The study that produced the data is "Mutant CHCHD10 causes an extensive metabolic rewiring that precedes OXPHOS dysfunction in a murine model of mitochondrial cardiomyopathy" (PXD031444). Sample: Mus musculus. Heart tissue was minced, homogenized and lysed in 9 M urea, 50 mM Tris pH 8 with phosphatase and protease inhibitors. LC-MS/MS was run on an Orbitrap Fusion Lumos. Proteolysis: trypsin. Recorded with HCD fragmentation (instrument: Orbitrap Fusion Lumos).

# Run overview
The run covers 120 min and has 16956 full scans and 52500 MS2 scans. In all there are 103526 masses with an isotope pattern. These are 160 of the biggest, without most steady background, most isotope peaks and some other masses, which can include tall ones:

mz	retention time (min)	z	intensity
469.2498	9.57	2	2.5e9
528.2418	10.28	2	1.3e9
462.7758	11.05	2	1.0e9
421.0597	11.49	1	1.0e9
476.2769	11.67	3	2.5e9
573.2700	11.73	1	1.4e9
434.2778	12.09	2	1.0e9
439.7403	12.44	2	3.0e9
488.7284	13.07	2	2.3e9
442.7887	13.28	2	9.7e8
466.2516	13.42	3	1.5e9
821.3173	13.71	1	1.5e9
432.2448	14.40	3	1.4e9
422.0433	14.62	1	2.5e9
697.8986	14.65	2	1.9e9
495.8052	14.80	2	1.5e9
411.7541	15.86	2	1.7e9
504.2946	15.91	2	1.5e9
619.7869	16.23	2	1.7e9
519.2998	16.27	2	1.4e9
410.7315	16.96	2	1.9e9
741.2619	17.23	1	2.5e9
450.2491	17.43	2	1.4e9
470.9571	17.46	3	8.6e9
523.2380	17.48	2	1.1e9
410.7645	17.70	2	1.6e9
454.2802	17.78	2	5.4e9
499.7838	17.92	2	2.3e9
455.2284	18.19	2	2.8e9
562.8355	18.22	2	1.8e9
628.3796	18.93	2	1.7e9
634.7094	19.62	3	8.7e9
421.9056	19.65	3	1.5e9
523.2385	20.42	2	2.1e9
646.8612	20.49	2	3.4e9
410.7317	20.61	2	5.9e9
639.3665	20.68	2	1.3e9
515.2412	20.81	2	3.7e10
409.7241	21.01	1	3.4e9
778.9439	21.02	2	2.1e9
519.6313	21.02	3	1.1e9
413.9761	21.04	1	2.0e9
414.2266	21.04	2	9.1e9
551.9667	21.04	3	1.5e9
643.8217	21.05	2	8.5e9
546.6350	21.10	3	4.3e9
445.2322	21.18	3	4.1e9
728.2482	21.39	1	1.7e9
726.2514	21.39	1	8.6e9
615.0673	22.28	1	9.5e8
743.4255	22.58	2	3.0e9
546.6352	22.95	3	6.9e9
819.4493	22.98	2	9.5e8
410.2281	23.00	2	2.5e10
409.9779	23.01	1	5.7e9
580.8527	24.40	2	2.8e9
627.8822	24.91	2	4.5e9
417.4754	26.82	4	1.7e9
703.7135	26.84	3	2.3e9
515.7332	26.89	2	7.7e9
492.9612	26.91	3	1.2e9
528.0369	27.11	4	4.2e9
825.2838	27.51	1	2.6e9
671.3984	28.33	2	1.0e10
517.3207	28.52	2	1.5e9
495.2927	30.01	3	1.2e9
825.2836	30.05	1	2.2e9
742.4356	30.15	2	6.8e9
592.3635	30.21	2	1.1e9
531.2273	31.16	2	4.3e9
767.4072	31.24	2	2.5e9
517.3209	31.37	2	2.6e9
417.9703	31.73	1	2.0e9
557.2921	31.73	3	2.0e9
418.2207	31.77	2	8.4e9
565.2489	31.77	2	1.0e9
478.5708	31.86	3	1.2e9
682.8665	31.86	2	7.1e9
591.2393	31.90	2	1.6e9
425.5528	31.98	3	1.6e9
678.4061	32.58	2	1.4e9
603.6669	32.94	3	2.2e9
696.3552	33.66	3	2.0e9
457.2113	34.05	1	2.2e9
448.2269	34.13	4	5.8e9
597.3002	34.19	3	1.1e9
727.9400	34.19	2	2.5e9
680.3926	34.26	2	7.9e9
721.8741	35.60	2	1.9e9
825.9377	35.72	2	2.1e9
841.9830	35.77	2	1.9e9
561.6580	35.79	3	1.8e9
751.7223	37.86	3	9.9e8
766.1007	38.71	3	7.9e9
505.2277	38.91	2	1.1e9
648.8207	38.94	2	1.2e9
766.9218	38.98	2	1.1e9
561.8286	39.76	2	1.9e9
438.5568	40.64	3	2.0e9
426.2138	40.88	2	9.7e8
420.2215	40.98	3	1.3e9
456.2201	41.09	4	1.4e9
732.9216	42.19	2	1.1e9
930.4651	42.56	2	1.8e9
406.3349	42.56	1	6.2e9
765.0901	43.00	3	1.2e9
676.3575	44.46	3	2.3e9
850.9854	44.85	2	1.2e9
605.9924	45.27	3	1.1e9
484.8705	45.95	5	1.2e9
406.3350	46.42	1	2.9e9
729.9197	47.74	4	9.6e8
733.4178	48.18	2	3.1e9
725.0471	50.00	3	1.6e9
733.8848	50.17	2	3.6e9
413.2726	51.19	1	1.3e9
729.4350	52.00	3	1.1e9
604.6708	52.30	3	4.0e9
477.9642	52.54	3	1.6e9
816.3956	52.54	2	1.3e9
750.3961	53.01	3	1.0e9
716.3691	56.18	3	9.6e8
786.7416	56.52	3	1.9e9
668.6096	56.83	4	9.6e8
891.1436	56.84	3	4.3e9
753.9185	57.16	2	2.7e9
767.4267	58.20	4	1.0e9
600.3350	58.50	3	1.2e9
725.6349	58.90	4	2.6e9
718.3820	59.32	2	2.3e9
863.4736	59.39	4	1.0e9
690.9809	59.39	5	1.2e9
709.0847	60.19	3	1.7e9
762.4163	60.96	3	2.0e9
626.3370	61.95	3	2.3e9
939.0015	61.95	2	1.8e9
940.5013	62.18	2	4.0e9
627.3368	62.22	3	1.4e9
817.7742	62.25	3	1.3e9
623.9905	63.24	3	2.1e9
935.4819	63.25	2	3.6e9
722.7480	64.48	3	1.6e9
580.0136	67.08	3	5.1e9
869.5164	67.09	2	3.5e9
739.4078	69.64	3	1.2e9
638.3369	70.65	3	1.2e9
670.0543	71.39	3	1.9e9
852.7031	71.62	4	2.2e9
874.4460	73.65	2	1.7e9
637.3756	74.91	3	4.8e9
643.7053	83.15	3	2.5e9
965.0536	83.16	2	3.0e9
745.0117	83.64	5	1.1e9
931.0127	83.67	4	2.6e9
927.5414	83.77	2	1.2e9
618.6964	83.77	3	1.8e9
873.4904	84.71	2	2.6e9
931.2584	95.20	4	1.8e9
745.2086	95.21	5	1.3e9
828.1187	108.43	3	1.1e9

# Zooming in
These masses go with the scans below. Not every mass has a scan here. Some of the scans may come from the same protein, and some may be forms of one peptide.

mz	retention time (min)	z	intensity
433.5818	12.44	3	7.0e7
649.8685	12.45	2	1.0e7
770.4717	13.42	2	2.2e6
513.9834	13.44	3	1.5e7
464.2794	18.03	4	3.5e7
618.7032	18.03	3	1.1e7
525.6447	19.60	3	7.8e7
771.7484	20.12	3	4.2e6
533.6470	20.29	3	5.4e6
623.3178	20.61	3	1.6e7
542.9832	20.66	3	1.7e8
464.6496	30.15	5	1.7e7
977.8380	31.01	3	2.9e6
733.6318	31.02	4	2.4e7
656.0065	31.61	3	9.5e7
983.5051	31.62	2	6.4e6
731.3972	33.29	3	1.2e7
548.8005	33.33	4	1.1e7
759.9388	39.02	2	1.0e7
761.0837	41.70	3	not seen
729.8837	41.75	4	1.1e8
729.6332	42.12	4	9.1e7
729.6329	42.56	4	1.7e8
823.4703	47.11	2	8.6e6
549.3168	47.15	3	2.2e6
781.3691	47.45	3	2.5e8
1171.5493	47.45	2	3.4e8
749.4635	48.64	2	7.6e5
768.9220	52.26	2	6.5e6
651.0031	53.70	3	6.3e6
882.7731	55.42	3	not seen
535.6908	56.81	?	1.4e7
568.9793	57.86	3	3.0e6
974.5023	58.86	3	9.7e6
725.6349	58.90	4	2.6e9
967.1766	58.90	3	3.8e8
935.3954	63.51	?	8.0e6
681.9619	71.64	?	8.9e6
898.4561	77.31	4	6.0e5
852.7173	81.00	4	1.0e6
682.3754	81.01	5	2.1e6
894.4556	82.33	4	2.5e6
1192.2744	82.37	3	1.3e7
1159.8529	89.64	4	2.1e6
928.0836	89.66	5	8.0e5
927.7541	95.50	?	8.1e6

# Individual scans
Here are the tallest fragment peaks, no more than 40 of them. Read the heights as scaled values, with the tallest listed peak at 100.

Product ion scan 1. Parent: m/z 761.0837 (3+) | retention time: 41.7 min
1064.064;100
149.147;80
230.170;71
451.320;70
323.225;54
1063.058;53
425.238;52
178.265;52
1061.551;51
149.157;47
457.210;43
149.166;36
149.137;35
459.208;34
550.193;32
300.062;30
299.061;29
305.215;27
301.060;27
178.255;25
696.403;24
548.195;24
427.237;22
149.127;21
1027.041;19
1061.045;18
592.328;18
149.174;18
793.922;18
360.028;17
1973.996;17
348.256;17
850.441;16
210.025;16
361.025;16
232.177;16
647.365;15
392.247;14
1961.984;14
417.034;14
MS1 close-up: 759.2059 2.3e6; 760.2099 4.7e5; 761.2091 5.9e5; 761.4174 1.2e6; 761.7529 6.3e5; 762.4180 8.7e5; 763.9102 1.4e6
Best hit: (tmtpro)-SAETEK(tmtpro)EMANMK(tmtpro)
Reliability: good, 90%
Fragment annotation:
451.320: y1+
305.215: intact tag
696.403: y3+
592.328: b3+
850.441: b10++
392.247: b1+

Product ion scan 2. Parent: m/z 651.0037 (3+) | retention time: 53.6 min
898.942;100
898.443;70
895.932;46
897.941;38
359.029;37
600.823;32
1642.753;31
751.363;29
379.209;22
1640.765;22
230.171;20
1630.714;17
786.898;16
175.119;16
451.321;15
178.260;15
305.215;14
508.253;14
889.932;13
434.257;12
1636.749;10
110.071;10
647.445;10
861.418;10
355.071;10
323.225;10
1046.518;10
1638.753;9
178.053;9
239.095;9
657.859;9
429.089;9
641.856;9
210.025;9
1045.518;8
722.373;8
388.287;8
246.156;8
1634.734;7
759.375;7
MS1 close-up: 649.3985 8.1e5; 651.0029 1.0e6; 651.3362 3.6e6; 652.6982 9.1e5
Best hit: (tmtpro)-EMAN(deam)MK(tmtpro)EEFGR
Reliability: good, 95%
Fragment annotation:
600.823: y7++
751.363: b4+
379.209: y3+
786.898: b8++
175.119: y1+
305.215: intact tag
508.253: y4+
434.257: b1+
657.859: b6++
722.373: b7++
759.375: y10++

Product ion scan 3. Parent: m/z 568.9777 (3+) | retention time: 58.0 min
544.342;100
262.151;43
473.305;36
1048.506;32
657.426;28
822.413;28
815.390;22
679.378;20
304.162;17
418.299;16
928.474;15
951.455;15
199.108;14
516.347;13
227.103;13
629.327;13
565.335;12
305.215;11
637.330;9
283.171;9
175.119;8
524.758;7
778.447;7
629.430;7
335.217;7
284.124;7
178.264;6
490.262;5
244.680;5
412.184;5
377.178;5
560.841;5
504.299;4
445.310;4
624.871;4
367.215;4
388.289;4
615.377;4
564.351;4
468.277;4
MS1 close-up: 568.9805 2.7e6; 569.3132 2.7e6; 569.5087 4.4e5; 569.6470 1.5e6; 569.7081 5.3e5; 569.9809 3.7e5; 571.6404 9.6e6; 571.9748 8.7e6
Best hit: (tmtpro)-PAAIPEGQFIDSR
Reliability: firm, 99%
Fragment annotation:
544.342: b3+
262.151: y2+
473.305: b2+
1048.506: y9+
657.426: b4+
822.413: y7+
951.455: y8+
199.108: int. PE-CO
516.347: a3+
227.103: int. PE
305.215: intact tag
637.330: y5+
175.119: y1+
524.758: y9++
629.430: a4+
284.124: int. PEG
490.262: y4+
412.184: int. PEGQ
377.178: y3+
445.310: a2+

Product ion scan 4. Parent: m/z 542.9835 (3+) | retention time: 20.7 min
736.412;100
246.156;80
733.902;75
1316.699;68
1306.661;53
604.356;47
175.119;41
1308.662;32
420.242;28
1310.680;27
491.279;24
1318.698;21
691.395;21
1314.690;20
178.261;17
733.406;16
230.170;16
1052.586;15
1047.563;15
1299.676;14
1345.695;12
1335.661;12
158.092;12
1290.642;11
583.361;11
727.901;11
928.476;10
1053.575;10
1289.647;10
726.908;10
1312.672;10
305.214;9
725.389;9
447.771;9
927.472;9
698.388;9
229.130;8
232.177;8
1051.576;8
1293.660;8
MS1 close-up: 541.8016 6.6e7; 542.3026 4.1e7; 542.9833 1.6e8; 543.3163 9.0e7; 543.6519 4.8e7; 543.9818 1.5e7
Best hit: (tmtpro)-DALEK(tmtpro)SEAR
Reliability: firm, 99%
Fragment annotation:
246.156: y2+
175.119: y1+
420.242: b1+
491.279: b2+
691.395: b7++
733.406: b4+
158.092: y1-NH3+
583.361: b5++
726.908: b8++
305.214: intact tag
447.771: y5++
229.130: y2-NH3+

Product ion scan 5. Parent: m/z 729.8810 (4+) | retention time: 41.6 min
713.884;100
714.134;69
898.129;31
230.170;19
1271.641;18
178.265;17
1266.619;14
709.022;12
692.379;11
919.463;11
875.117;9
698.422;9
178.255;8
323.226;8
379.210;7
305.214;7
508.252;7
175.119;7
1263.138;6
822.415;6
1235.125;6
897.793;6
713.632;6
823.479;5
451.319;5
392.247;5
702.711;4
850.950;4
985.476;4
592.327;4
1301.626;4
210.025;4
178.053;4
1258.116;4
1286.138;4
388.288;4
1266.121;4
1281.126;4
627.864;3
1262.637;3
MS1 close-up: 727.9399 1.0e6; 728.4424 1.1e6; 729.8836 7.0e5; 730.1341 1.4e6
Best hit: (tmtpro)-SAETEK(tmtpro)EMAN(deam)M(ox)K(tmtpro)EEFGR
Reliability: tentative, 40%
Close rivals: (tmtpro)-SAETEK(tmtpro)EMANM(ox)K(tmtpro)EEFGR picked at isotope +1 (speculative, 35%); (tmtpro)-SAETEK(tmtpro)EM(ox)AN(deam)MK(tmtpro)EEFGR (speculative, 15%); another sequence or form (speculative, 10%)
Fragment annotation, assuming the first:
713.884: prec-CH4SO++++
714.134: prec-CH4SO++++ 13C
692.379: b7++
379.210: y3+
305.214: intact tag
508.252: y4+
175.119: y1+
1263.138: y16++
822.415: b5+
392.247: b1+
592.327: b3+
627.864: b6++

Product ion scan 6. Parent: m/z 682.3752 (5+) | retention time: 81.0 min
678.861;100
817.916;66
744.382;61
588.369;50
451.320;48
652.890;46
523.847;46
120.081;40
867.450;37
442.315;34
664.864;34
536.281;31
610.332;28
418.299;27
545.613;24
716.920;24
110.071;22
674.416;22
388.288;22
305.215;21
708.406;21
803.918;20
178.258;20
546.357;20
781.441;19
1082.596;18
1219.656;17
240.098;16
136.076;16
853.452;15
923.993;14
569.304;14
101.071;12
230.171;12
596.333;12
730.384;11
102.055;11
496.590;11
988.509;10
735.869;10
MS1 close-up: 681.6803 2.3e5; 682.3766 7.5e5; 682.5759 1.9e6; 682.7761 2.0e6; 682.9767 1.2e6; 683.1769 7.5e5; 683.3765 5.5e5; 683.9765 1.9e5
Best hit: (tmtpro)-LQQFFNHHMFVLEQEEYK(tmtpro)K(tmtpro)
Reliability: firm, 99%
Fragment annotation:
678.861: b8++
817.916: b10++
744.382: b9++
588.369: y4++
451.320: y1+
652.890: y5++
523.847: y3++
120.081: imm(F)
867.450: b11++
442.315: y2++
610.332: b7++
418.299: b1+
545.613: b10+++
716.920: y6++
110.071: imm(H)
674.416: b3+
305.215: intact tag
708.406: y6-NH3++
546.357: b2+
781.441: y7++
1082.596: b6+
1219.656: b7+
136.076: imm(Y)
923.993: b12++
101.071: imm(Q)
102.055: imm(E)
496.590: b9+++
988.509: b13++
735.869: b9-NH3++

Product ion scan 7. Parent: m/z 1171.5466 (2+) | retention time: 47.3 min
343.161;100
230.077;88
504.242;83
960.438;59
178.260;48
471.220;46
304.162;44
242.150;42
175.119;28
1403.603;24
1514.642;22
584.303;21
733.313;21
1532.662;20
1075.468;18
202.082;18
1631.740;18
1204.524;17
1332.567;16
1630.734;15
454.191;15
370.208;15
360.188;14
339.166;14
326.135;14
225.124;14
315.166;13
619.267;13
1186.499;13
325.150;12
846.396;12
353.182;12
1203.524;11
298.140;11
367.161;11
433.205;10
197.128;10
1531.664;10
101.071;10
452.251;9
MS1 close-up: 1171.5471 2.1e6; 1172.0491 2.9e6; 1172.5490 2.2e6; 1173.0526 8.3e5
Best hit: NDLQLQVQAEQDNLNDAEER
Reliability: firm, 99%
Fragment annotation:
343.161: b3+
230.077: b2+
504.242: y4+
960.438: y8+
471.220: b4+
304.162: y2+
242.150: int. LQ
175.119: y1+
1403.603: y12+
1514.642: y13-NH3+
584.303: b5+
733.313: y6+
1075.468: y9+
202.082: a2+
1631.740: y14+ 13C
1332.567: y11+
1630.734: y14+
454.191: b4-NH3+
370.208: int. QLQ
326.135: b3-NH3+
315.166: a3+
619.267: y5+
1186.499: y10-NH3+
325.150: b3-H2O+
846.396: y7+
1203.524: y10+
433.205: y3+
1531.664: y13+
101.071: imm(Q)

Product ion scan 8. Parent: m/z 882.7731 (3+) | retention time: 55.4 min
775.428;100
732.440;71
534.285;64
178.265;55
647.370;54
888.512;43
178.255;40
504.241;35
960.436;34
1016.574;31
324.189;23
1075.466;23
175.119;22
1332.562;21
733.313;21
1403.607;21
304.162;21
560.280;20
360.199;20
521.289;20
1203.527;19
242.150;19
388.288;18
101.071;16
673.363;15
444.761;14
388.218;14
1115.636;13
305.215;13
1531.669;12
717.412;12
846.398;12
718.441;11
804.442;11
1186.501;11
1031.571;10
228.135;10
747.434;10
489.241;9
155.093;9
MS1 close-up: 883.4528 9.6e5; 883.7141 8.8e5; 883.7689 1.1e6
Relative to scan 7, the neutral mass is about 304.22 Da heavier. The peaks in common include scan 7's y6+, y7+, y8+, y9+, y10+, y11+, y12+ and y13+. Shifted by that mass: that scan's b2+ to 534.285, b3+ to 647.370, b4+ to 775.428, b5+ to 888.512.
Best hit: (tmtpro)-NDLQLQVQAEQDNLNDAEER
Reliability: firm, 99%
Fragment annotation:
775.428: b4+
534.285: b2+
647.370: b3+
888.512: b5+
504.241: y4+
960.436: y8+
1016.574: b6+
1075.466: y9+
175.119: y1+
1332.562: y11+
733.313: y6+
1403.607: y12+
304.162: y2+
1203.527: y10+
242.150: int. LQ
101.071: imm(Q)
1115.636: b7+
305.215: intact tag
1531.669: y13+
846.398: y7+
1186.501: y10-NH3+
228.135: int. QV
747.434: a4+

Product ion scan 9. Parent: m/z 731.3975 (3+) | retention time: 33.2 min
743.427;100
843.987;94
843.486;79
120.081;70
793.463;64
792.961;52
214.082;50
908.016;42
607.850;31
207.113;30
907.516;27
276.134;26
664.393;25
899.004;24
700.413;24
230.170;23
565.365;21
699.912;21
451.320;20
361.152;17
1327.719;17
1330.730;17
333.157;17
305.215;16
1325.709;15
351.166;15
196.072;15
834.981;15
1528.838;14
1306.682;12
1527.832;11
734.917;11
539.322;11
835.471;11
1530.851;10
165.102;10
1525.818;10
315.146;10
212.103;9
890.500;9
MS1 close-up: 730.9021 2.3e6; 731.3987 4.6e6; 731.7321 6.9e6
Best hit: GSSFQTVSALHRENLNK(tmtpro)
Reliability: firm, 99%
Fragment annotation:
743.427: y10++
843.987: y12++ 13C
843.486: y12++
120.081: imm(F)
793.463: y11++ 13C
792.961: y11++
214.082: b3-H2O+
908.016: y13++ 13C
607.850: y7++
907.516: y13++
276.134: int. FQ
664.393: y8++
899.004: y13-NH3++
700.413: y9++ 13C
565.365: y2+
699.912: y9++
451.320: y1+
361.152: b4-H2O+
305.215: intact tag
734.917: y10-NH3++
539.322: y6++

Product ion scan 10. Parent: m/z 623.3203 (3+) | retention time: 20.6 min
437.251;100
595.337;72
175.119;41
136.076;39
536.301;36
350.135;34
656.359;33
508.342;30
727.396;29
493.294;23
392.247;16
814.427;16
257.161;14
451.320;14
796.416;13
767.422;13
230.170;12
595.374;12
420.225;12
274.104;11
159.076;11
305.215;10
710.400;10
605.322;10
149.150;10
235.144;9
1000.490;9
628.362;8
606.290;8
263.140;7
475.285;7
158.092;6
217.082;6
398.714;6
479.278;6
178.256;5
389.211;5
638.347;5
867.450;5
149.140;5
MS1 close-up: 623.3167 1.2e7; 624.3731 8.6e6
Best hit: (tmtpro)-STYASADTGDSGK(tmtpro)
Reliability: firm, 99%
Fragment annotation:
136.076: imm(Y)
656.359: b3+
508.342: y2+
727.396: b4+
493.294: b2+
392.247: b1+
814.427: b5+
451.320: y1+
796.416: b5-H2O+
767.422: y5+
595.374: y3+
274.104: int. SAD
305.215: intact tag
710.400: y4+
1000.490: b7+
628.362: a3+
475.285: b2-H2O+
638.347: b3-H2O+
867.450: b6-H2O+

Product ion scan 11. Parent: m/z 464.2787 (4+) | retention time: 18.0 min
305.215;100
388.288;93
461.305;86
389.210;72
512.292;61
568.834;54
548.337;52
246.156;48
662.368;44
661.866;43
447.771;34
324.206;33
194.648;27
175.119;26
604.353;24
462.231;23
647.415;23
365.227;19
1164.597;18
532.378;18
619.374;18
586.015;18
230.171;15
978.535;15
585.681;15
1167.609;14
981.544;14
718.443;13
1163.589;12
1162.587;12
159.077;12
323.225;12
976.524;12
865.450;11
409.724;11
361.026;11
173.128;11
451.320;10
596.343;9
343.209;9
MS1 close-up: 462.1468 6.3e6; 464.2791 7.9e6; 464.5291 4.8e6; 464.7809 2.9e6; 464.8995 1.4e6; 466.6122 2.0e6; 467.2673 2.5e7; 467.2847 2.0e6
Against scan 4, the neutral mass is about 227.16 Da heavier. Recurring here: that scan's y1+, y2+ and y5++. Shifted by that mass: scan 4's b2+ to 718.443 (b4+ here).
Best hit: VK(tmtpro)DALEK(tmtpro)SEAR
Reliability: firm, 99%
Fragment annotation:
305.215: intact tag
512.292: y6++
568.834: y7++
246.156: y2+
662.368: y9++ 13C
661.866: y9++
447.771: y5++
324.206: b3++
175.119: y1+
604.353: y8++
462.231: y4+
532.378: b2+
619.374: int. K(tmtpro)DA
586.015: y10+++ 13C
585.681: y10+++
718.443: b4+

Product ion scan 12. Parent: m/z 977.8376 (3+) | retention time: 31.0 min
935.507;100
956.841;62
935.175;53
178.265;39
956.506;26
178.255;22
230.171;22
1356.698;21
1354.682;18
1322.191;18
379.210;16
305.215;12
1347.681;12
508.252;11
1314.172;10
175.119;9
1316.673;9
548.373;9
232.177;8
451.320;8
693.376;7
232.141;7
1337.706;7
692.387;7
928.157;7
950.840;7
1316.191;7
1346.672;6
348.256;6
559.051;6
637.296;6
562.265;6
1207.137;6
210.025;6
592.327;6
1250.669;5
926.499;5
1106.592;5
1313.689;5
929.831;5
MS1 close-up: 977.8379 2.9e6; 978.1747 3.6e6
Compared with scan 2, this peptide measures about 980.50 Da heavier. The peaks in common include that scan's y1+, y3+ and y4+.
Best hit: (tmtpro)-SAETEK(tmtpro)EM(ox)ANM(ox)K(tmtpro)EEFGR
Reliability: good, 90%
Fragment annotation:
956.841: prec-CH4SO+++ 13C
956.506: prec-CH4SO+++
379.210: y3+
305.215: intact tag
508.252: y4+
175.119: y1+
693.376: b4+
232.141: y2+
692.387: b7++
637.296: y5+
592.327: b3+

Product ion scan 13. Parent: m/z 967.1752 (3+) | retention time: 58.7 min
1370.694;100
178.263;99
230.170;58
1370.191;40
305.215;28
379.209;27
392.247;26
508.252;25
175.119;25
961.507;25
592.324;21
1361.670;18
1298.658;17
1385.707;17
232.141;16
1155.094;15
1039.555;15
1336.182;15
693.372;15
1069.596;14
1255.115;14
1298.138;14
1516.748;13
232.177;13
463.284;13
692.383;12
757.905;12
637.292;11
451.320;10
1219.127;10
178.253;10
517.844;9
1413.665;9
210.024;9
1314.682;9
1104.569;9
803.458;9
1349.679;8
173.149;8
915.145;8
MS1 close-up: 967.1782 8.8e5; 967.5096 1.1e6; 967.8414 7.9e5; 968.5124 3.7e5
Compared with scan 12, the neutral mass is about 31.99 Da lighter. Recurring here: scan 12's b3+, b4+, b7++, y1+, y2+, y3+, y4+ and y5+.
Best hit: (tmtpro)-SAETEK(tmtpro)EMANMK(tmtpro)EEFGR
Reliability: firm, 99%
Fragment annotation:
305.215: intact tag
379.209: y3+
392.247: b1+
508.252: y4+
175.119: y1+
961.507: prec-NH3+++
592.324: b3+
1385.707: y9+
232.141: y2+
1039.555: y12++
693.372: b4+
1069.596: y6+
1516.748: y10+
463.284: b2+
692.383: b7++
757.905: b8++
637.292: y5+
1219.127: y15++
1314.682: y8+

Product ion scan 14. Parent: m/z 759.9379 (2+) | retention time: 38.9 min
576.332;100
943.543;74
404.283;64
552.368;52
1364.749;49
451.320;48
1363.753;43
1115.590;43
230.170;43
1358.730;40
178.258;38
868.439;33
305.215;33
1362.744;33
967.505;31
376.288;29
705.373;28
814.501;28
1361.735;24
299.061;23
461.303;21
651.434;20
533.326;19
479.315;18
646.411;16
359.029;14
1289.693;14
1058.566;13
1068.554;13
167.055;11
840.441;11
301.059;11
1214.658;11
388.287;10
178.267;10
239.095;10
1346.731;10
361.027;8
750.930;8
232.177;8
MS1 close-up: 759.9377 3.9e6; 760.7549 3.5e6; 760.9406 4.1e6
Best hit: (tmtpro)-VGN(deam)EYVTK(tmtpro)
Reliability: firm, 99%
Fragment annotation:
576.332: b3+
943.543: y5+
404.283: b1+
552.368: y2+
451.320: y1+
1115.590: y7+
868.439: b5+
305.215: intact tag
967.505: b6+
376.288: a1+
705.373: b4+
814.501: y4+
461.303: b2+
651.434: y3+
1058.566: y6+
1068.554: b7+
840.441: a5+
750.930: prec-H2O++

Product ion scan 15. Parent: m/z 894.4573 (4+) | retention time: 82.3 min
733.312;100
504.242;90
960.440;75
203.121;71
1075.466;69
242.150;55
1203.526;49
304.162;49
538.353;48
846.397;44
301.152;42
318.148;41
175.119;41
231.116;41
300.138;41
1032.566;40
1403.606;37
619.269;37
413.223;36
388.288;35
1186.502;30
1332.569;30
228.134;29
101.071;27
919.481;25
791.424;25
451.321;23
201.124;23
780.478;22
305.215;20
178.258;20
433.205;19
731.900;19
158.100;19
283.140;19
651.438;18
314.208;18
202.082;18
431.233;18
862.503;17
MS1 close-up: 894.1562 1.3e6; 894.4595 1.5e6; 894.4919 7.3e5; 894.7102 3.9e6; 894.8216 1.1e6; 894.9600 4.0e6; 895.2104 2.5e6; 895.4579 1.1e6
Relative to scan 8, the neutral mass is about 928.50 Da heavier. Shared peaks include scan 8's y4+, y6+, y7+, y8+, y9+, y10+, y11+ and y12+.
Best hit: MVSLLQEK(tmtpro)NDLQLQVQAEQDNLNDAEER
Reliability: firm, 99%
Fragment annotation:
733.312: y6+
504.242: y4+
960.440: y8+
203.121: a2+
1075.466: y9+
242.150: int. LQ
1203.526: y10+
304.162: y2+
846.397: y7+
318.148: b3+
175.119: y1+
231.116: b2+
300.138: b3-H2O+
1403.606: y12+
619.269: y5+
413.223: b4-H2O+
1186.502: y10-NH3+
1332.569: y11+
228.134: int. QV
101.071: imm(Q)
791.424: int. EK(tmtpro)ND
201.124: int. SL
305.215: intact tag
433.205: y3+
731.900: b10++
314.208: int. SLL
431.233: b4+

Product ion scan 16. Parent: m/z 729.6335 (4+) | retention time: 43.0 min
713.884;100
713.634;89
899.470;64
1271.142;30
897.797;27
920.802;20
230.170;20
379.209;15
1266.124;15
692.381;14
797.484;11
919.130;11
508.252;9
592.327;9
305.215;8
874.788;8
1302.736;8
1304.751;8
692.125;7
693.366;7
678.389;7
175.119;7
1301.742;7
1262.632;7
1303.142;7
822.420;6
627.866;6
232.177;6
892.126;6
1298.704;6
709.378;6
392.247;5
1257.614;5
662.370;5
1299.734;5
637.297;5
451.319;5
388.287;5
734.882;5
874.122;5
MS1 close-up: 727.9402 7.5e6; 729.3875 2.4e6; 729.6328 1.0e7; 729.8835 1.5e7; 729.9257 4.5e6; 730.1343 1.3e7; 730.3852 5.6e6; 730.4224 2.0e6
Best hit: (tmtpro)-SAETEK(tmtpro)EMANM(ox)K(tmtpro)EEFGR
Reliability: tentative, 50%
Close rivals: (tmtpro)-SAETEK(tmtpro)EM(ox)ANMK(tmtpro)EEFGR (tentative, 50%)
Fragment annotation, assuming the first:
713.884: prec-CH4SO++++ 13C
713.634: prec-CH4SO++++
379.209: y3+
692.381: b7++
508.252: y4+
592.327: b3+
305.215: intact tag
693.366: b4+
175.119: y1+
1262.632: y16++
822.420: b5+
627.866: b6++
392.247: b1+
637.297: y5+

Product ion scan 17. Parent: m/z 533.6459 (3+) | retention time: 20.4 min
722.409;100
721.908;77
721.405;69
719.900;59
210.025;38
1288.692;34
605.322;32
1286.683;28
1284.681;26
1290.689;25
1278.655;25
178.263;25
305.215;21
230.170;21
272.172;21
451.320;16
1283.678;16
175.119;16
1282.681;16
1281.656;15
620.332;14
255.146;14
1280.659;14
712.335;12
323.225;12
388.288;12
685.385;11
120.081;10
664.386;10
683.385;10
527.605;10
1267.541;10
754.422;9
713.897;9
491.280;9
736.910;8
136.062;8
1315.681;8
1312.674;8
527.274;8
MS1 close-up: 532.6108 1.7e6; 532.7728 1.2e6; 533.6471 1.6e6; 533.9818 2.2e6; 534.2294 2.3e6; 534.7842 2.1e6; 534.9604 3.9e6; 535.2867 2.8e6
Best hit: (tmtpro)-SNNFQK(tmtpro)PR
Reliability: good, 90%
Fragment annotation:
305.215: intact tag
272.172: y2+
175.119: y1+
620.332: b3+
255.146: y2-NH3+
120.081: imm(F)
664.386: b6++

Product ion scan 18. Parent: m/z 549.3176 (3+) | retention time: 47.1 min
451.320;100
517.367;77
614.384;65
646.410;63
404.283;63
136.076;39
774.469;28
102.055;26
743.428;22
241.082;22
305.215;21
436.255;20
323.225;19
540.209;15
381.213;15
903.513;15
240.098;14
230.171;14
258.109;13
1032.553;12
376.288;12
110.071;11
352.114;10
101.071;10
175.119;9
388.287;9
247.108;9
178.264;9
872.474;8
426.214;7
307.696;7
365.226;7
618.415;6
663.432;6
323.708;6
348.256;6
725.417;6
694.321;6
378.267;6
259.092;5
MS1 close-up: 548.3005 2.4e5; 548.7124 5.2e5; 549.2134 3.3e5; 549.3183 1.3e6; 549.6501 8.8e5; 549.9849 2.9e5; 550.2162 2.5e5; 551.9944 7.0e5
Best hit: (tmtpro)-VLEQEEYK(tmtpro)
Reliability: firm, 99%
Fragment annotation:
451.320: y1+
517.367: b2+
614.384: y2+
646.410: b3+
404.283: b1+
136.076: imm(Y)
774.469: b4+
102.055: imm(E)
743.428: y3+
241.082: int. EE-H2O
305.215: intact tag
903.513: b5+
240.098: int. EQ-H2O
258.109: int. EQ
1032.553: b6+
376.288: a1+
101.071: imm(Q)
872.474: y4+
307.696: y2++
618.415: a3+
725.417: y3-H2O+
259.092: int. EE

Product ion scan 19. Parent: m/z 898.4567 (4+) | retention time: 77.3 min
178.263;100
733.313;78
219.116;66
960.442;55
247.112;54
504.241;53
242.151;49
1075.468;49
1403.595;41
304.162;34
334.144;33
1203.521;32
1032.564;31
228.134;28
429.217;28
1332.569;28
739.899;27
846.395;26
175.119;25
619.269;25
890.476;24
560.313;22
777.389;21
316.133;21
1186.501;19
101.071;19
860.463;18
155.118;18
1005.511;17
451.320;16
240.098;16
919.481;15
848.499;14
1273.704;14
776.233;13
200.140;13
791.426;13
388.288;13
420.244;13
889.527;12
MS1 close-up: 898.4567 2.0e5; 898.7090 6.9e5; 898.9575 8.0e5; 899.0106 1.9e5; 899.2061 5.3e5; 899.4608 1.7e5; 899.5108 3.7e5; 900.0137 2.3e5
Against scan 15, the neutral mass is about 16.00 Da heavier. Recurring here: that scan's y5+, y6+, y7+, y8+, y9+, y10+, y11+ and y12+. Shifted by that mass, divided by the ion's charge: scan 15's b2+ to 247.112, b3+ to 334.144, b10++ to 739.899.
Best hit: M(ox)VSLLQEK(tmtpro)NDLQLQVQAEQDNLNDAEER
Reliability: firm, 99%
Fragment annotation:
733.313: y6+
219.116: a2+
960.442: y8+
247.112: b2+
504.241: y4+
242.151: int. LQ
1075.468: y9+
1403.595: y12+
304.162: y2+
334.144: b3+
1203.521: y10+
228.134: int. QV
429.217: b4-H2O+
1332.569: y11+
739.899: b10++
846.395: y7+
175.119: y1+
619.269: y5+
560.313: b5+
316.133: b3-H2O+
1186.501: y10-NH3+
101.071: imm(Q)
860.463: b12++
200.140: int. QV-CO
791.426: int. EK(tmtpro)ND

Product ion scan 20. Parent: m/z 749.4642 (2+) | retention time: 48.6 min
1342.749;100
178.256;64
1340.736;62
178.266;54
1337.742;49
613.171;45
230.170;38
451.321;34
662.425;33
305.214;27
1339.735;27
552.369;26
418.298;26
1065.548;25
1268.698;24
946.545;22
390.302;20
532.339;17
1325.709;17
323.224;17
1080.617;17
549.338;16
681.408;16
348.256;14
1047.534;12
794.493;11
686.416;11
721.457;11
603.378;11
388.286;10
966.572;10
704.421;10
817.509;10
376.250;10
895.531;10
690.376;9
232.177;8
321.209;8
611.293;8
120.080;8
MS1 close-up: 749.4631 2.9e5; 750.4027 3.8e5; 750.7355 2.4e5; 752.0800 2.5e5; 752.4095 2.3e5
Best hit: (tmtpro)-INATLETK(tmtpro)
Reliability: firm, 99%
Fragment annotation:
451.321: y1+
305.214: intact tag
552.369: y2+
418.298: b1+
946.545: b6+
390.302: a1+
532.339: b2+
1080.617: y7+
681.408: y3+
794.493: y4+
686.416: b4-H2O+
603.378: b3+
966.572: y6+
704.421: b4+
817.509: b5+
895.531: y5+

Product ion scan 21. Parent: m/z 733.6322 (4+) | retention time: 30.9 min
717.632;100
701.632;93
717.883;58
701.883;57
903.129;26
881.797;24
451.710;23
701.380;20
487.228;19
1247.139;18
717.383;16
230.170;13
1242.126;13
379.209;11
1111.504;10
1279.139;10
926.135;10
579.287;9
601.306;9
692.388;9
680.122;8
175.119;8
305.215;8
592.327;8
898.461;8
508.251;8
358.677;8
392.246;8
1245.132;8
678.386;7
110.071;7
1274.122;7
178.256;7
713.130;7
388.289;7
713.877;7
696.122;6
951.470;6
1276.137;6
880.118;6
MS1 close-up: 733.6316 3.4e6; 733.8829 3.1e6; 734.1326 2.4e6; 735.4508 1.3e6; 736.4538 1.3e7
Same neutral mass as scan 12, at another charge and at about the same time. The peaks in common include scan 12's b3+, b7++, y1+, y3+ and y4+.
Best hit: (tmtpro)-SAETEK(tmtpro)EM(ox)ANM(ox)K(tmtpro)EEFGR
Reliability: good, 90%
Fragment annotation:
717.632: prec-CH4SO++++
717.883: prec-CH4SO++++ 13C
379.209: y3+
692.388: b7++
175.119: y1+
305.215: intact tag
592.327: b3+
508.251: y4+
392.246: b1+

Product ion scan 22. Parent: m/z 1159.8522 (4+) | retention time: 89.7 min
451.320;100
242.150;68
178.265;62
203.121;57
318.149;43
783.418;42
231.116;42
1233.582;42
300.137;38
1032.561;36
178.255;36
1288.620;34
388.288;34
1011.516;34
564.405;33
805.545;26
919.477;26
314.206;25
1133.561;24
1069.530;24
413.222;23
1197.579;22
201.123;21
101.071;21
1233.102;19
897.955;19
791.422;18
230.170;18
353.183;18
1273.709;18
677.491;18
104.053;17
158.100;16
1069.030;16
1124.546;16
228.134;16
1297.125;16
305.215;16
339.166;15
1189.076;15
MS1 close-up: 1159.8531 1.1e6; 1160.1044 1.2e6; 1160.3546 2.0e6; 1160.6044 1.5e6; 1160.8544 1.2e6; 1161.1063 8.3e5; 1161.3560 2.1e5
Best hit: MVSLLQEK(tmtpro)NDLQLQVQAEQDNLNDAEERC(cam)DQLIK(tmtpro)
Reliability: good, 90%
Fragment annotation:
451.320: y1+
242.150: int. LQ
203.121: a2+
318.149: b3+
783.418: y10++
231.116: b2+
300.137: b3-H2O+
1288.620: y19-NH3++
1011.516: y14++
564.405: y2+
805.545: y4+
314.206: int. SLL
1069.530: y15++ 13C
413.222: b4-H2O+
1197.579: y17++
201.123: int. SL
101.071: imm(Q)
1233.102: y18++
897.955: y12++
791.422: int. EK(tmtpro)ND
677.491: y3+
104.053: imm(M)
1069.030: y15++
1124.546: y16-NH3++
228.134: int. QV
1297.125: y19++
305.215: intact tag
1189.076: y17-NH3++

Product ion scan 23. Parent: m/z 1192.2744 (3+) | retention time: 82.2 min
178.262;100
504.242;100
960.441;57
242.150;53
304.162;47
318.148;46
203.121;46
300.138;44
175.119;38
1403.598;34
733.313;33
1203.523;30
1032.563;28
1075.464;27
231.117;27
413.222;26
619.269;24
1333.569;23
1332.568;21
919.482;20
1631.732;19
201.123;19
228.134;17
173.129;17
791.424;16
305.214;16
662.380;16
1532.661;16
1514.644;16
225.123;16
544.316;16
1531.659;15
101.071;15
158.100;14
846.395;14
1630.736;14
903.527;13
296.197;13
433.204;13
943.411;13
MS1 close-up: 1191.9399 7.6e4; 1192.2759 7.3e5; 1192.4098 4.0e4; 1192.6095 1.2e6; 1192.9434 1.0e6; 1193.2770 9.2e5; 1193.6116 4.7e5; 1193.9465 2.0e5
The same neutral mass as scan 15, at another charge and at about the same time. Recurring here: that scan's y5+, y6+, y7+, y8+, y9+, y10+, y11+ and y12+.
Best hit: MVSLLQEK(tmtpro)NDLQLQVQAEQDNLNDAEER
Reliability: firm, 99%
Fragment annotation:
504.242: y4+
960.441: y8+
242.150: int. LQ
304.162: y2+
318.148: b3+
203.121: a2+
300.138: b3-H2O+
175.119: y1+
1403.598: y12+
733.313: y6+
1203.523: y10+
1075.464: y9+
231.117: b2+
413.222: b4-H2O+
619.269: y5+
1333.569: y11+ 13C
1332.568: y11+
1631.732: y14+ 13C
201.123: int. SL
228.134: int. QV
173.129: int. SL-CO
791.424: int. EK(tmtpro)ND
305.214: intact tag
662.380: int. K(tmtpro)ND
1532.661: y13+ 13C
1514.644: y13-NH3+
544.316: b5+
1531.659: y13+
101.071: imm(Q)
846.395: y7+
1630.736: y14+
433.204: y3+
943.411: y8-NH3+

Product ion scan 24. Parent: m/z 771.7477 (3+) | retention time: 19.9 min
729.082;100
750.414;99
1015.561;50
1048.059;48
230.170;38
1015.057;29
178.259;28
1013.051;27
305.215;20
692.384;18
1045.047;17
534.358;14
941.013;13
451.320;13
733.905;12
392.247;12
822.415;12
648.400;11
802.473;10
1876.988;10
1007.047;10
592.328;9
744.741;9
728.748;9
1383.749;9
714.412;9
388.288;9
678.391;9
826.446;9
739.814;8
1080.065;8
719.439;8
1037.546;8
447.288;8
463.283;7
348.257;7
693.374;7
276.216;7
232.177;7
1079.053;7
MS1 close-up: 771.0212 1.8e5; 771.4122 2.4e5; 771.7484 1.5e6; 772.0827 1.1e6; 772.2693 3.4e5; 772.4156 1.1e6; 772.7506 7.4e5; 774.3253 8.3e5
Relative to scan 1, the neutral mass is about 31.99 Da heavier. Shared peaks include that scan's b1+, b3+ and y1+.
Best hit: (tmtpro)-SAETEK(tmtpro)EM(ox)ANM(ox)K(tmtpro)
Reliability: good, 90%
Fragment annotation:
750.414: prec-CH4SO+++
305.215: intact tag
692.384: b7++
534.358: y2-CH4SO+
451.320: y1+
392.247: b1+
822.415: b5+
648.400: y3-CH4SO+
592.328: b3+
1383.749: b7+
719.439: y4-CH4SO+
463.283: b2+
693.374: b4+

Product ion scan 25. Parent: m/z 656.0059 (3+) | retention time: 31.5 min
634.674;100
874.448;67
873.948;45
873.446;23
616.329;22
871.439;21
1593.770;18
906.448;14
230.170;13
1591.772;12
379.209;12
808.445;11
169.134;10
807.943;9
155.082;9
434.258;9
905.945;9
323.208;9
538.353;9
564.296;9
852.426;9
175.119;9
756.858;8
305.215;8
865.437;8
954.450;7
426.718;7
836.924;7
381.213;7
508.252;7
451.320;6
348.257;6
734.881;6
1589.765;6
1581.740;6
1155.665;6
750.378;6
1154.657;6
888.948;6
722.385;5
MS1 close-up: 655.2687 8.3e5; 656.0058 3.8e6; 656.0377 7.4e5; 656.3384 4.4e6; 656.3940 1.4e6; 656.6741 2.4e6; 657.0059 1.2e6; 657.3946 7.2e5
Against scan 12, this peptide measures about 965.50 Da lighter. Shared peaks include scan 12's y1+, y3+ and y4+.
Best hit: (tmtpro)-EMANM(ox)K(tmtpro)EEFGR
Reliability: good, 85%
Close rivals: another sequence or form (speculative, 15%)
Fragment annotation:
634.674: prec-CH4SO+++
379.209: y3+
434.258: b1+
175.119: y1+
305.215: intact tag
508.252: y4+
750.378: b4+
722.385: a4+

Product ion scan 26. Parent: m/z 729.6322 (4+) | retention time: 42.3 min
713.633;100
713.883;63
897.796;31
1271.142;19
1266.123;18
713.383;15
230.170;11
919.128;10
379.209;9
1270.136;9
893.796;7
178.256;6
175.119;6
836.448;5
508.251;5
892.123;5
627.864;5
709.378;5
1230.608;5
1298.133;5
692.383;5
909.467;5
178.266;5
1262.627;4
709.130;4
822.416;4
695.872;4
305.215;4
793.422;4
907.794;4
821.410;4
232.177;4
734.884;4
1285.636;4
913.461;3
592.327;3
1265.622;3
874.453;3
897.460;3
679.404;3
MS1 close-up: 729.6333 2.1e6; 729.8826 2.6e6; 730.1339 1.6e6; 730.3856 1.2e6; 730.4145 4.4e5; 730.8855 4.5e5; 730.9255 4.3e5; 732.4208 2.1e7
Relative to scan 12, the neutral mass is about 15.99 Da lighter. Recurring here: scan 12's b3+, b7++, y1+, y3+ and y4+.
Best hit: (tmtpro)-SAETEK(tmtpro)EMANM(ox)K(tmtpro)EEFGR
Reliability: fair, 75%
Close rivals: (tmtpro)-SAETEK(tmtpro)EM(ox)ANMK(tmtpro)EEFGR (speculative, 10%)
Fragment annotation, assuming the first:
713.633: prec-CH4SO++++
713.883: prec-CH4SO++++ 13C
379.209: y3+
175.119: y1+
508.251: y4+
627.864: b6++
692.383: b7++
1262.627: y16++
822.416: b5+
305.215: intact tag
793.422: b9++
592.327: b3+

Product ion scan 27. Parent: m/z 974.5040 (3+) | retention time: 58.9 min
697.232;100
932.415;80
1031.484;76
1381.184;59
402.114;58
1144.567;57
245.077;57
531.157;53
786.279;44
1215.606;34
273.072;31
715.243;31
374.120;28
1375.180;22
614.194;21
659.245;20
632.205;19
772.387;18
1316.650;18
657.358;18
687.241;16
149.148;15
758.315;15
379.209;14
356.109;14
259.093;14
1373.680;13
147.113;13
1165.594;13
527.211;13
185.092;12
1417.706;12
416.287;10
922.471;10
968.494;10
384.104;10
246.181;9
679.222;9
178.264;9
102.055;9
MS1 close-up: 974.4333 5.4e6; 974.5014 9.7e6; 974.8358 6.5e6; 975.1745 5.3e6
Best hit: (tmtpro)-SAETEK(tmtpro)EMANMK(tmtpro)EEFGR + a sodium ion in place of a proton (+21.982 Da) (site open)
Reliability: tentative, 40%
Close rivals: another sequence or form (tentative, 60%)
Fragment annotation:
379.209: y3+
1165.594: y14++
968.494: prec-H2O+++
102.055: imm(E)

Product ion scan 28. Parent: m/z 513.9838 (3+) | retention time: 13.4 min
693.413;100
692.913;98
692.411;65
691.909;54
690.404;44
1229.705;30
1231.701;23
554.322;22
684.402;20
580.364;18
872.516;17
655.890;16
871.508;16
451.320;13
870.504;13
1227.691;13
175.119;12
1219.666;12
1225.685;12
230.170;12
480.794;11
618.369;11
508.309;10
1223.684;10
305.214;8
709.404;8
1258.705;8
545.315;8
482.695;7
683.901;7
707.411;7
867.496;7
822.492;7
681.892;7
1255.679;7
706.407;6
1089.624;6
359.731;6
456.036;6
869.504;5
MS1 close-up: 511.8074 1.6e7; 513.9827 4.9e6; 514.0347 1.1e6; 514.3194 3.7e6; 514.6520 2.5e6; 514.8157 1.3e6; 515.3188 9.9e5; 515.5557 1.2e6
Best hit: RK(tmtpro)ELEEK(tmtpro)
Reliability: good, 85%
Close rivals: another sequence or form (speculative, 15%)
Fragment annotation:
580.364: y2+
451.320: y1+
480.794: b5++
508.309: prec-NH3+++
305.214: intact tag
709.404: y3+
545.315: b6++
683.901: y6-NH3++
822.492: y4+
1089.624: b6+
359.731: b3++

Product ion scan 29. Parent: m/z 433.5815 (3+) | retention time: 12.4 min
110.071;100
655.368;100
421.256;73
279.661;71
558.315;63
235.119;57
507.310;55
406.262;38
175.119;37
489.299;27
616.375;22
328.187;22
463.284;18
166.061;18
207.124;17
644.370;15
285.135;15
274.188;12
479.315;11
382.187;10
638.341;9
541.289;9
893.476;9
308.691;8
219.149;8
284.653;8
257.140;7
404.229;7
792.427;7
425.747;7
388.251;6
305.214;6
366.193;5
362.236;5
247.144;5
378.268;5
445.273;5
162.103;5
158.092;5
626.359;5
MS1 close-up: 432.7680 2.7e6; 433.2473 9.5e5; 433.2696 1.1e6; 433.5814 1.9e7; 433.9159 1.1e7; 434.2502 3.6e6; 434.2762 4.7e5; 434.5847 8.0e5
Best hit: (tmtpro)-TTHPHFVR
Reliability: firm, 99%
Fragment annotation:
110.071: imm(H)
655.368: y5+
421.256: y3+
279.661: y4++
558.315: y4+
235.119: int. HP
507.310: b2+
406.262: b1+
175.119: y1+
489.299: b2-H2O+
616.375: a3+
328.187: y5++
207.124: int. HP-CO
644.370: b3+
285.135: int. HF
274.188: y2+
479.315: a2+
382.187: int. PHF
638.341: y5-NH3+
541.289: y4-NH3+
893.476: y7+
219.149: int. FV-CO
257.140: int. HF-CO
404.229: y3-NH3+
792.427: y6+
305.214: intact tag
247.144: int. FV
378.268: a1+
158.092: y1-NH3+
626.359: b3-H2O+

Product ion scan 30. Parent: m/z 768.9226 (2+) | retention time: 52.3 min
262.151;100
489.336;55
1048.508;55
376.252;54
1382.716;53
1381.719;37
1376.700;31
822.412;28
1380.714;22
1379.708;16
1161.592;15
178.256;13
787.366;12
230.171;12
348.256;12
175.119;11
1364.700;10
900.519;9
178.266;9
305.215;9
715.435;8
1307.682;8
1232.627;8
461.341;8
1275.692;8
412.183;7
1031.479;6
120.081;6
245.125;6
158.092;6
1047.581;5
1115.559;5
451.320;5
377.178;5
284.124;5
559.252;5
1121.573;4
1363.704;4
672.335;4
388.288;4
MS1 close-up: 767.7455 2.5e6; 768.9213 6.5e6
Against scan 3, this peptide measures about 168.08 Da lighter. Recurring here: that scan's y1+, y2+, y3+, y7+ and y9+. Moved by the same mass: scan 3's b3+ to 376.252 (b1+ here), b4+ to 489.336 (b2+ here).
Best hit: (tmtpro)-AIPEGQFIDSR
Reliability: firm, 99%
Fragment annotation:
262.151: y2+
489.336: b2+
1048.508: y9+
376.252: b1+
822.412: y7+
1161.592: y10+
348.256: a1+
175.119: y1+
900.519: b6+
305.215: intact tag
715.435: b4+
461.341: a2+
1275.692: b9+
412.183: int. PEGQ
1031.479: y9-NH3+
120.081: imm(F)
245.125: y2-NH3+
158.092: y1-NH3+
1047.581: b7+
377.178: y3+
284.124: int. PEG
559.252: int. PEGQF
672.335: int. PEGQFI

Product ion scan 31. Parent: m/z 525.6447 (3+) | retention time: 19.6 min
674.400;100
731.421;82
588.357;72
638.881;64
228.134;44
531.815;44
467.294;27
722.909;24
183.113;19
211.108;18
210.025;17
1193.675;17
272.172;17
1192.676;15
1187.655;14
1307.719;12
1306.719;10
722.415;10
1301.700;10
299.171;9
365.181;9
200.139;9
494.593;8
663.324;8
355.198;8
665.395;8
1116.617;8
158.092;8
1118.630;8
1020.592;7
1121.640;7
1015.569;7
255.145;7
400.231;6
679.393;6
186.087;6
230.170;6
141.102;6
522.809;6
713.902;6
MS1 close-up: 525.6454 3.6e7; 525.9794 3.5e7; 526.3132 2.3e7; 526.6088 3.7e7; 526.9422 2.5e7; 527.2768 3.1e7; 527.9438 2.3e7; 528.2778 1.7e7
Best hit: INATLETK(tmtpro)QPR
Reliability: firm, 99%
Fragment annotation:
674.400: y9++
731.421: y10++
588.357: b8++
638.881: y8++
228.134: b2+
531.815: y6++
467.294: y5++
722.909: y10-NH3++
211.108: b2-NH3+
272.172: y2+
722.415: y10-H2O++
299.171: b3+
200.139: a2+
665.395: y9-H2O++
158.092: y1-NH3+
255.145: y2-NH3+
400.231: y3+
186.087: int. NA
522.809: y6-H2O++

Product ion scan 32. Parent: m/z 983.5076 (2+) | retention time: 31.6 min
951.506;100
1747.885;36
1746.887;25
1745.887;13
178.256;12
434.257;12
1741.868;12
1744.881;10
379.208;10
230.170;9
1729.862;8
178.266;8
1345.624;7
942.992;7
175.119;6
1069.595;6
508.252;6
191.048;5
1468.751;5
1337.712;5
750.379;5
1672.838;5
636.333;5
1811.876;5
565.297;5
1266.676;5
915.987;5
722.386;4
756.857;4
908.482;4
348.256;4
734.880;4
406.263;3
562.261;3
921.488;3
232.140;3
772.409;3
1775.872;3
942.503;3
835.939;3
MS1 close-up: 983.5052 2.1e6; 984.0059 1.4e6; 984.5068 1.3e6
Same neutral mass as scan 25, at another charge and at about the same time. Recurring here: scan 25's b1+, b4+, y1+, y3+ and y4+.
Best hit: (tmtpro)-EMANM(ox)K(tmtpro)EEFGR
Reliability: firm, 99%
Fragment annotation:
951.506: prec-CH4SO++
434.257: b1+
379.208: y3+
175.119: y1+
1069.595: y6+
508.252: y4+
1468.751: y10-CH4SO+
1337.712: y9-CH4SO+
750.379: b4+
636.333: b3+
565.297: b2+
1266.676: y8-CH4SO+
722.386: a4+
406.263: a1+
232.140: y2+

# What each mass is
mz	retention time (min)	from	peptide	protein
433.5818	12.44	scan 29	(tmtpro)-TTHPHFVR	Myh6 (or a close relative)
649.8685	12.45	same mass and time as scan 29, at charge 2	(tmtpro)-TTHPHFVR	Myh6 (or a close relative)
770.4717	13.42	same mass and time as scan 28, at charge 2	RK(tmtpro)ELEEK(tmtpro)	Myh6 (or a close relative)
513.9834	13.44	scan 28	RK(tmtpro)ELEEK(tmtpro)	Myh6 (or a close relative)
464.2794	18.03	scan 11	VK(tmtpro)DALEK(tmtpro)SEAR	Myh6 (or a close relative)
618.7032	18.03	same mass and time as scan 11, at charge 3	VK(tmtpro)DALEK(tmtpro)SEAR	Myh6 (or a close relative)
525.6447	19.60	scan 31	INATLETK(tmtpro)QPR	Myh6 (or a close relative)
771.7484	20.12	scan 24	(tmtpro)-SAETEK(tmtpro)EM(ox)ANM(ox)K(tmtpro)	Myh6 (or a close relative)
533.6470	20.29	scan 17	(tmtpro)-SNNFQK(tmtpro)PR	Myh6 (or a close relative)
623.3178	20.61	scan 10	(tmtpro)-STYASADTGDSGK(tmtpro)	Myh6
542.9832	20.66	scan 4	(tmtpro)-DALEK(tmtpro)SEAR	Myh6 (or a close relative)
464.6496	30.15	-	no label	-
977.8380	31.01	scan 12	(tmtpro)-SAETEK(tmtpro)EM(ox)ANM(ox)K(tmtpro)EEFGR	Myh6
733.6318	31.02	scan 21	(tmtpro)-SAETEK(tmtpro)EM(ox)ANM(ox)K(tmtpro)EEFGR	Myh6
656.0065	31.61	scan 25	(tmtpro)-EMANM(ox)K(tmtpro)EEFGR	Myh6
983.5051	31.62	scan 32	(tmtpro)-EMANM(ox)K(tmtpro)EEFGR	Myh6
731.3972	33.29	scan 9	GSSFQTVSALHRENLNK(tmtpro)	Myh6 (or a close relative)
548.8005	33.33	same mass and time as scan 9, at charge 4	GSSFQTVSALHRENLNK(tmtpro)	Myh6 (or a close relative)
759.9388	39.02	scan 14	(tmtpro)-VGN(deam)EYVTK(tmtpro)	Myh6 (or a close relative)
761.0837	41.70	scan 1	(tmtpro)-SAETEK(tmtpro)EMANMK(tmtpro)	Myh6 (or a close relative)
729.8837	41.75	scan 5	(tmtpro)-SAETEK(tmtpro)EMAN(deam)M(ox)K(tmtpro)EEFGR (modification uncertain)	Myh6
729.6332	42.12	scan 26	(tmtpro)-SAETEK(tmtpro)EMANM(ox)K(tmtpro)EEFGR (site uncertain)	Myh6
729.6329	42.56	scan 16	(tmtpro)-SAETEK(tmtpro)EMANM(ox)K(tmtpro)EEFGR (site uncertain)	Myh6
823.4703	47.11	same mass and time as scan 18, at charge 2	(tmtpro)-VLEQEEYK(tmtpro)	Myh6 (or a close relative)
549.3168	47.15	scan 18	(tmtpro)-VLEQEEYK(tmtpro)	Myh6 (or a close relative)
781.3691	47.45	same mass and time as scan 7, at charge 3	NDLQLQVQAEQDNLNDAEER	Myh6
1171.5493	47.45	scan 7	NDLQLQVQAEQDNLNDAEER	Myh6
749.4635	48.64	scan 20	(tmtpro)-INATLETK(tmtpro)	Myh6 (or a close relative)
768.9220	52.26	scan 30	(tmtpro)-AIPEGQFIDSR	Myh6 (or a close relative)
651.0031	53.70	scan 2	(tmtpro)-EMAN(deam)MK(tmtpro)EEFGR	Myh6
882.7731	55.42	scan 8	(tmtpro)-NDLQLQVQAEQDNLNDAEER	Myh6
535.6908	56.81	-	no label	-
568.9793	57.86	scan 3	(tmtpro)-PAAIPEGQFIDSR	Myh6 (or a close relative)
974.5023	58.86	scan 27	(tmtpro)-SAETEK(tmtpro)EMANMK(tmtpro)EEFGR and a sodium ion in place of a proton (+21.982 Da), position not fixed by the fragments (only a guess)	Myh6, if the peptide is right
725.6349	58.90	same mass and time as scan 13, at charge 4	(tmtpro)-SAETEK(tmtpro)EMANMK(tmtpro)EEFGR	Myh6
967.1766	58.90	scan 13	(tmtpro)-SAETEK(tmtpro)EMANMK(tmtpro)EEFGR	Myh6
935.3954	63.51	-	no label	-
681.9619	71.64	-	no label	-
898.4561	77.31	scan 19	M(ox)VSLLQEK(tmtpro)NDLQLQVQAEQDNLNDAEER	Myh6
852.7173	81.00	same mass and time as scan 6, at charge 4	(tmtpro)-LQQFFNHHMFVLEQEEYK(tmtpro)K(tmtpro)	Myh6 (or a close relative)
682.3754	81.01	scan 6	(tmtpro)-LQQFFNHHMFVLEQEEYK(tmtpro)K(tmtpro)	Myh6 (or a close relative)
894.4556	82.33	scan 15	MVSLLQEK(tmtpro)NDLQLQVQAEQDNLNDAEER	Myh6
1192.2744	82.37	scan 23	MVSLLQEK(tmtpro)NDLQLQVQAEQDNLNDAEER	Myh6
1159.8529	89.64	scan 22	MVSLLQEK(tmtpro)NDLQLQVQAEQDNLNDAEERC(cam)DQLIK(tmtpro)	Myh6
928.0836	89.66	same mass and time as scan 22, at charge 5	MVSLLQEK(tmtpro)NDLQLQVQAEQDNLNDAEERC(cam)DQLIK(tmtpro)	Myh6
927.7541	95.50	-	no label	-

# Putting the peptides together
- Scans 1, 2, 3, 4, 5, 6, 7, 8, 9, 10, 11, 12, 13, 14, 15, 16, 17, 18, 19, 20, 21, 22, 23, 24, 25, 26, 28, 29, 30, 31 and 32: 20 peptides of Myosin-6 (Myh6, Q02566). These scans cover residues 407-414, 444-454, 486-504, 561-568, 623-635, 643-659, 666-673, 729-741 and 844-912 of its 1938 residues. 14 of the peptides could also come from a close relative. Scan 27 may belong here too.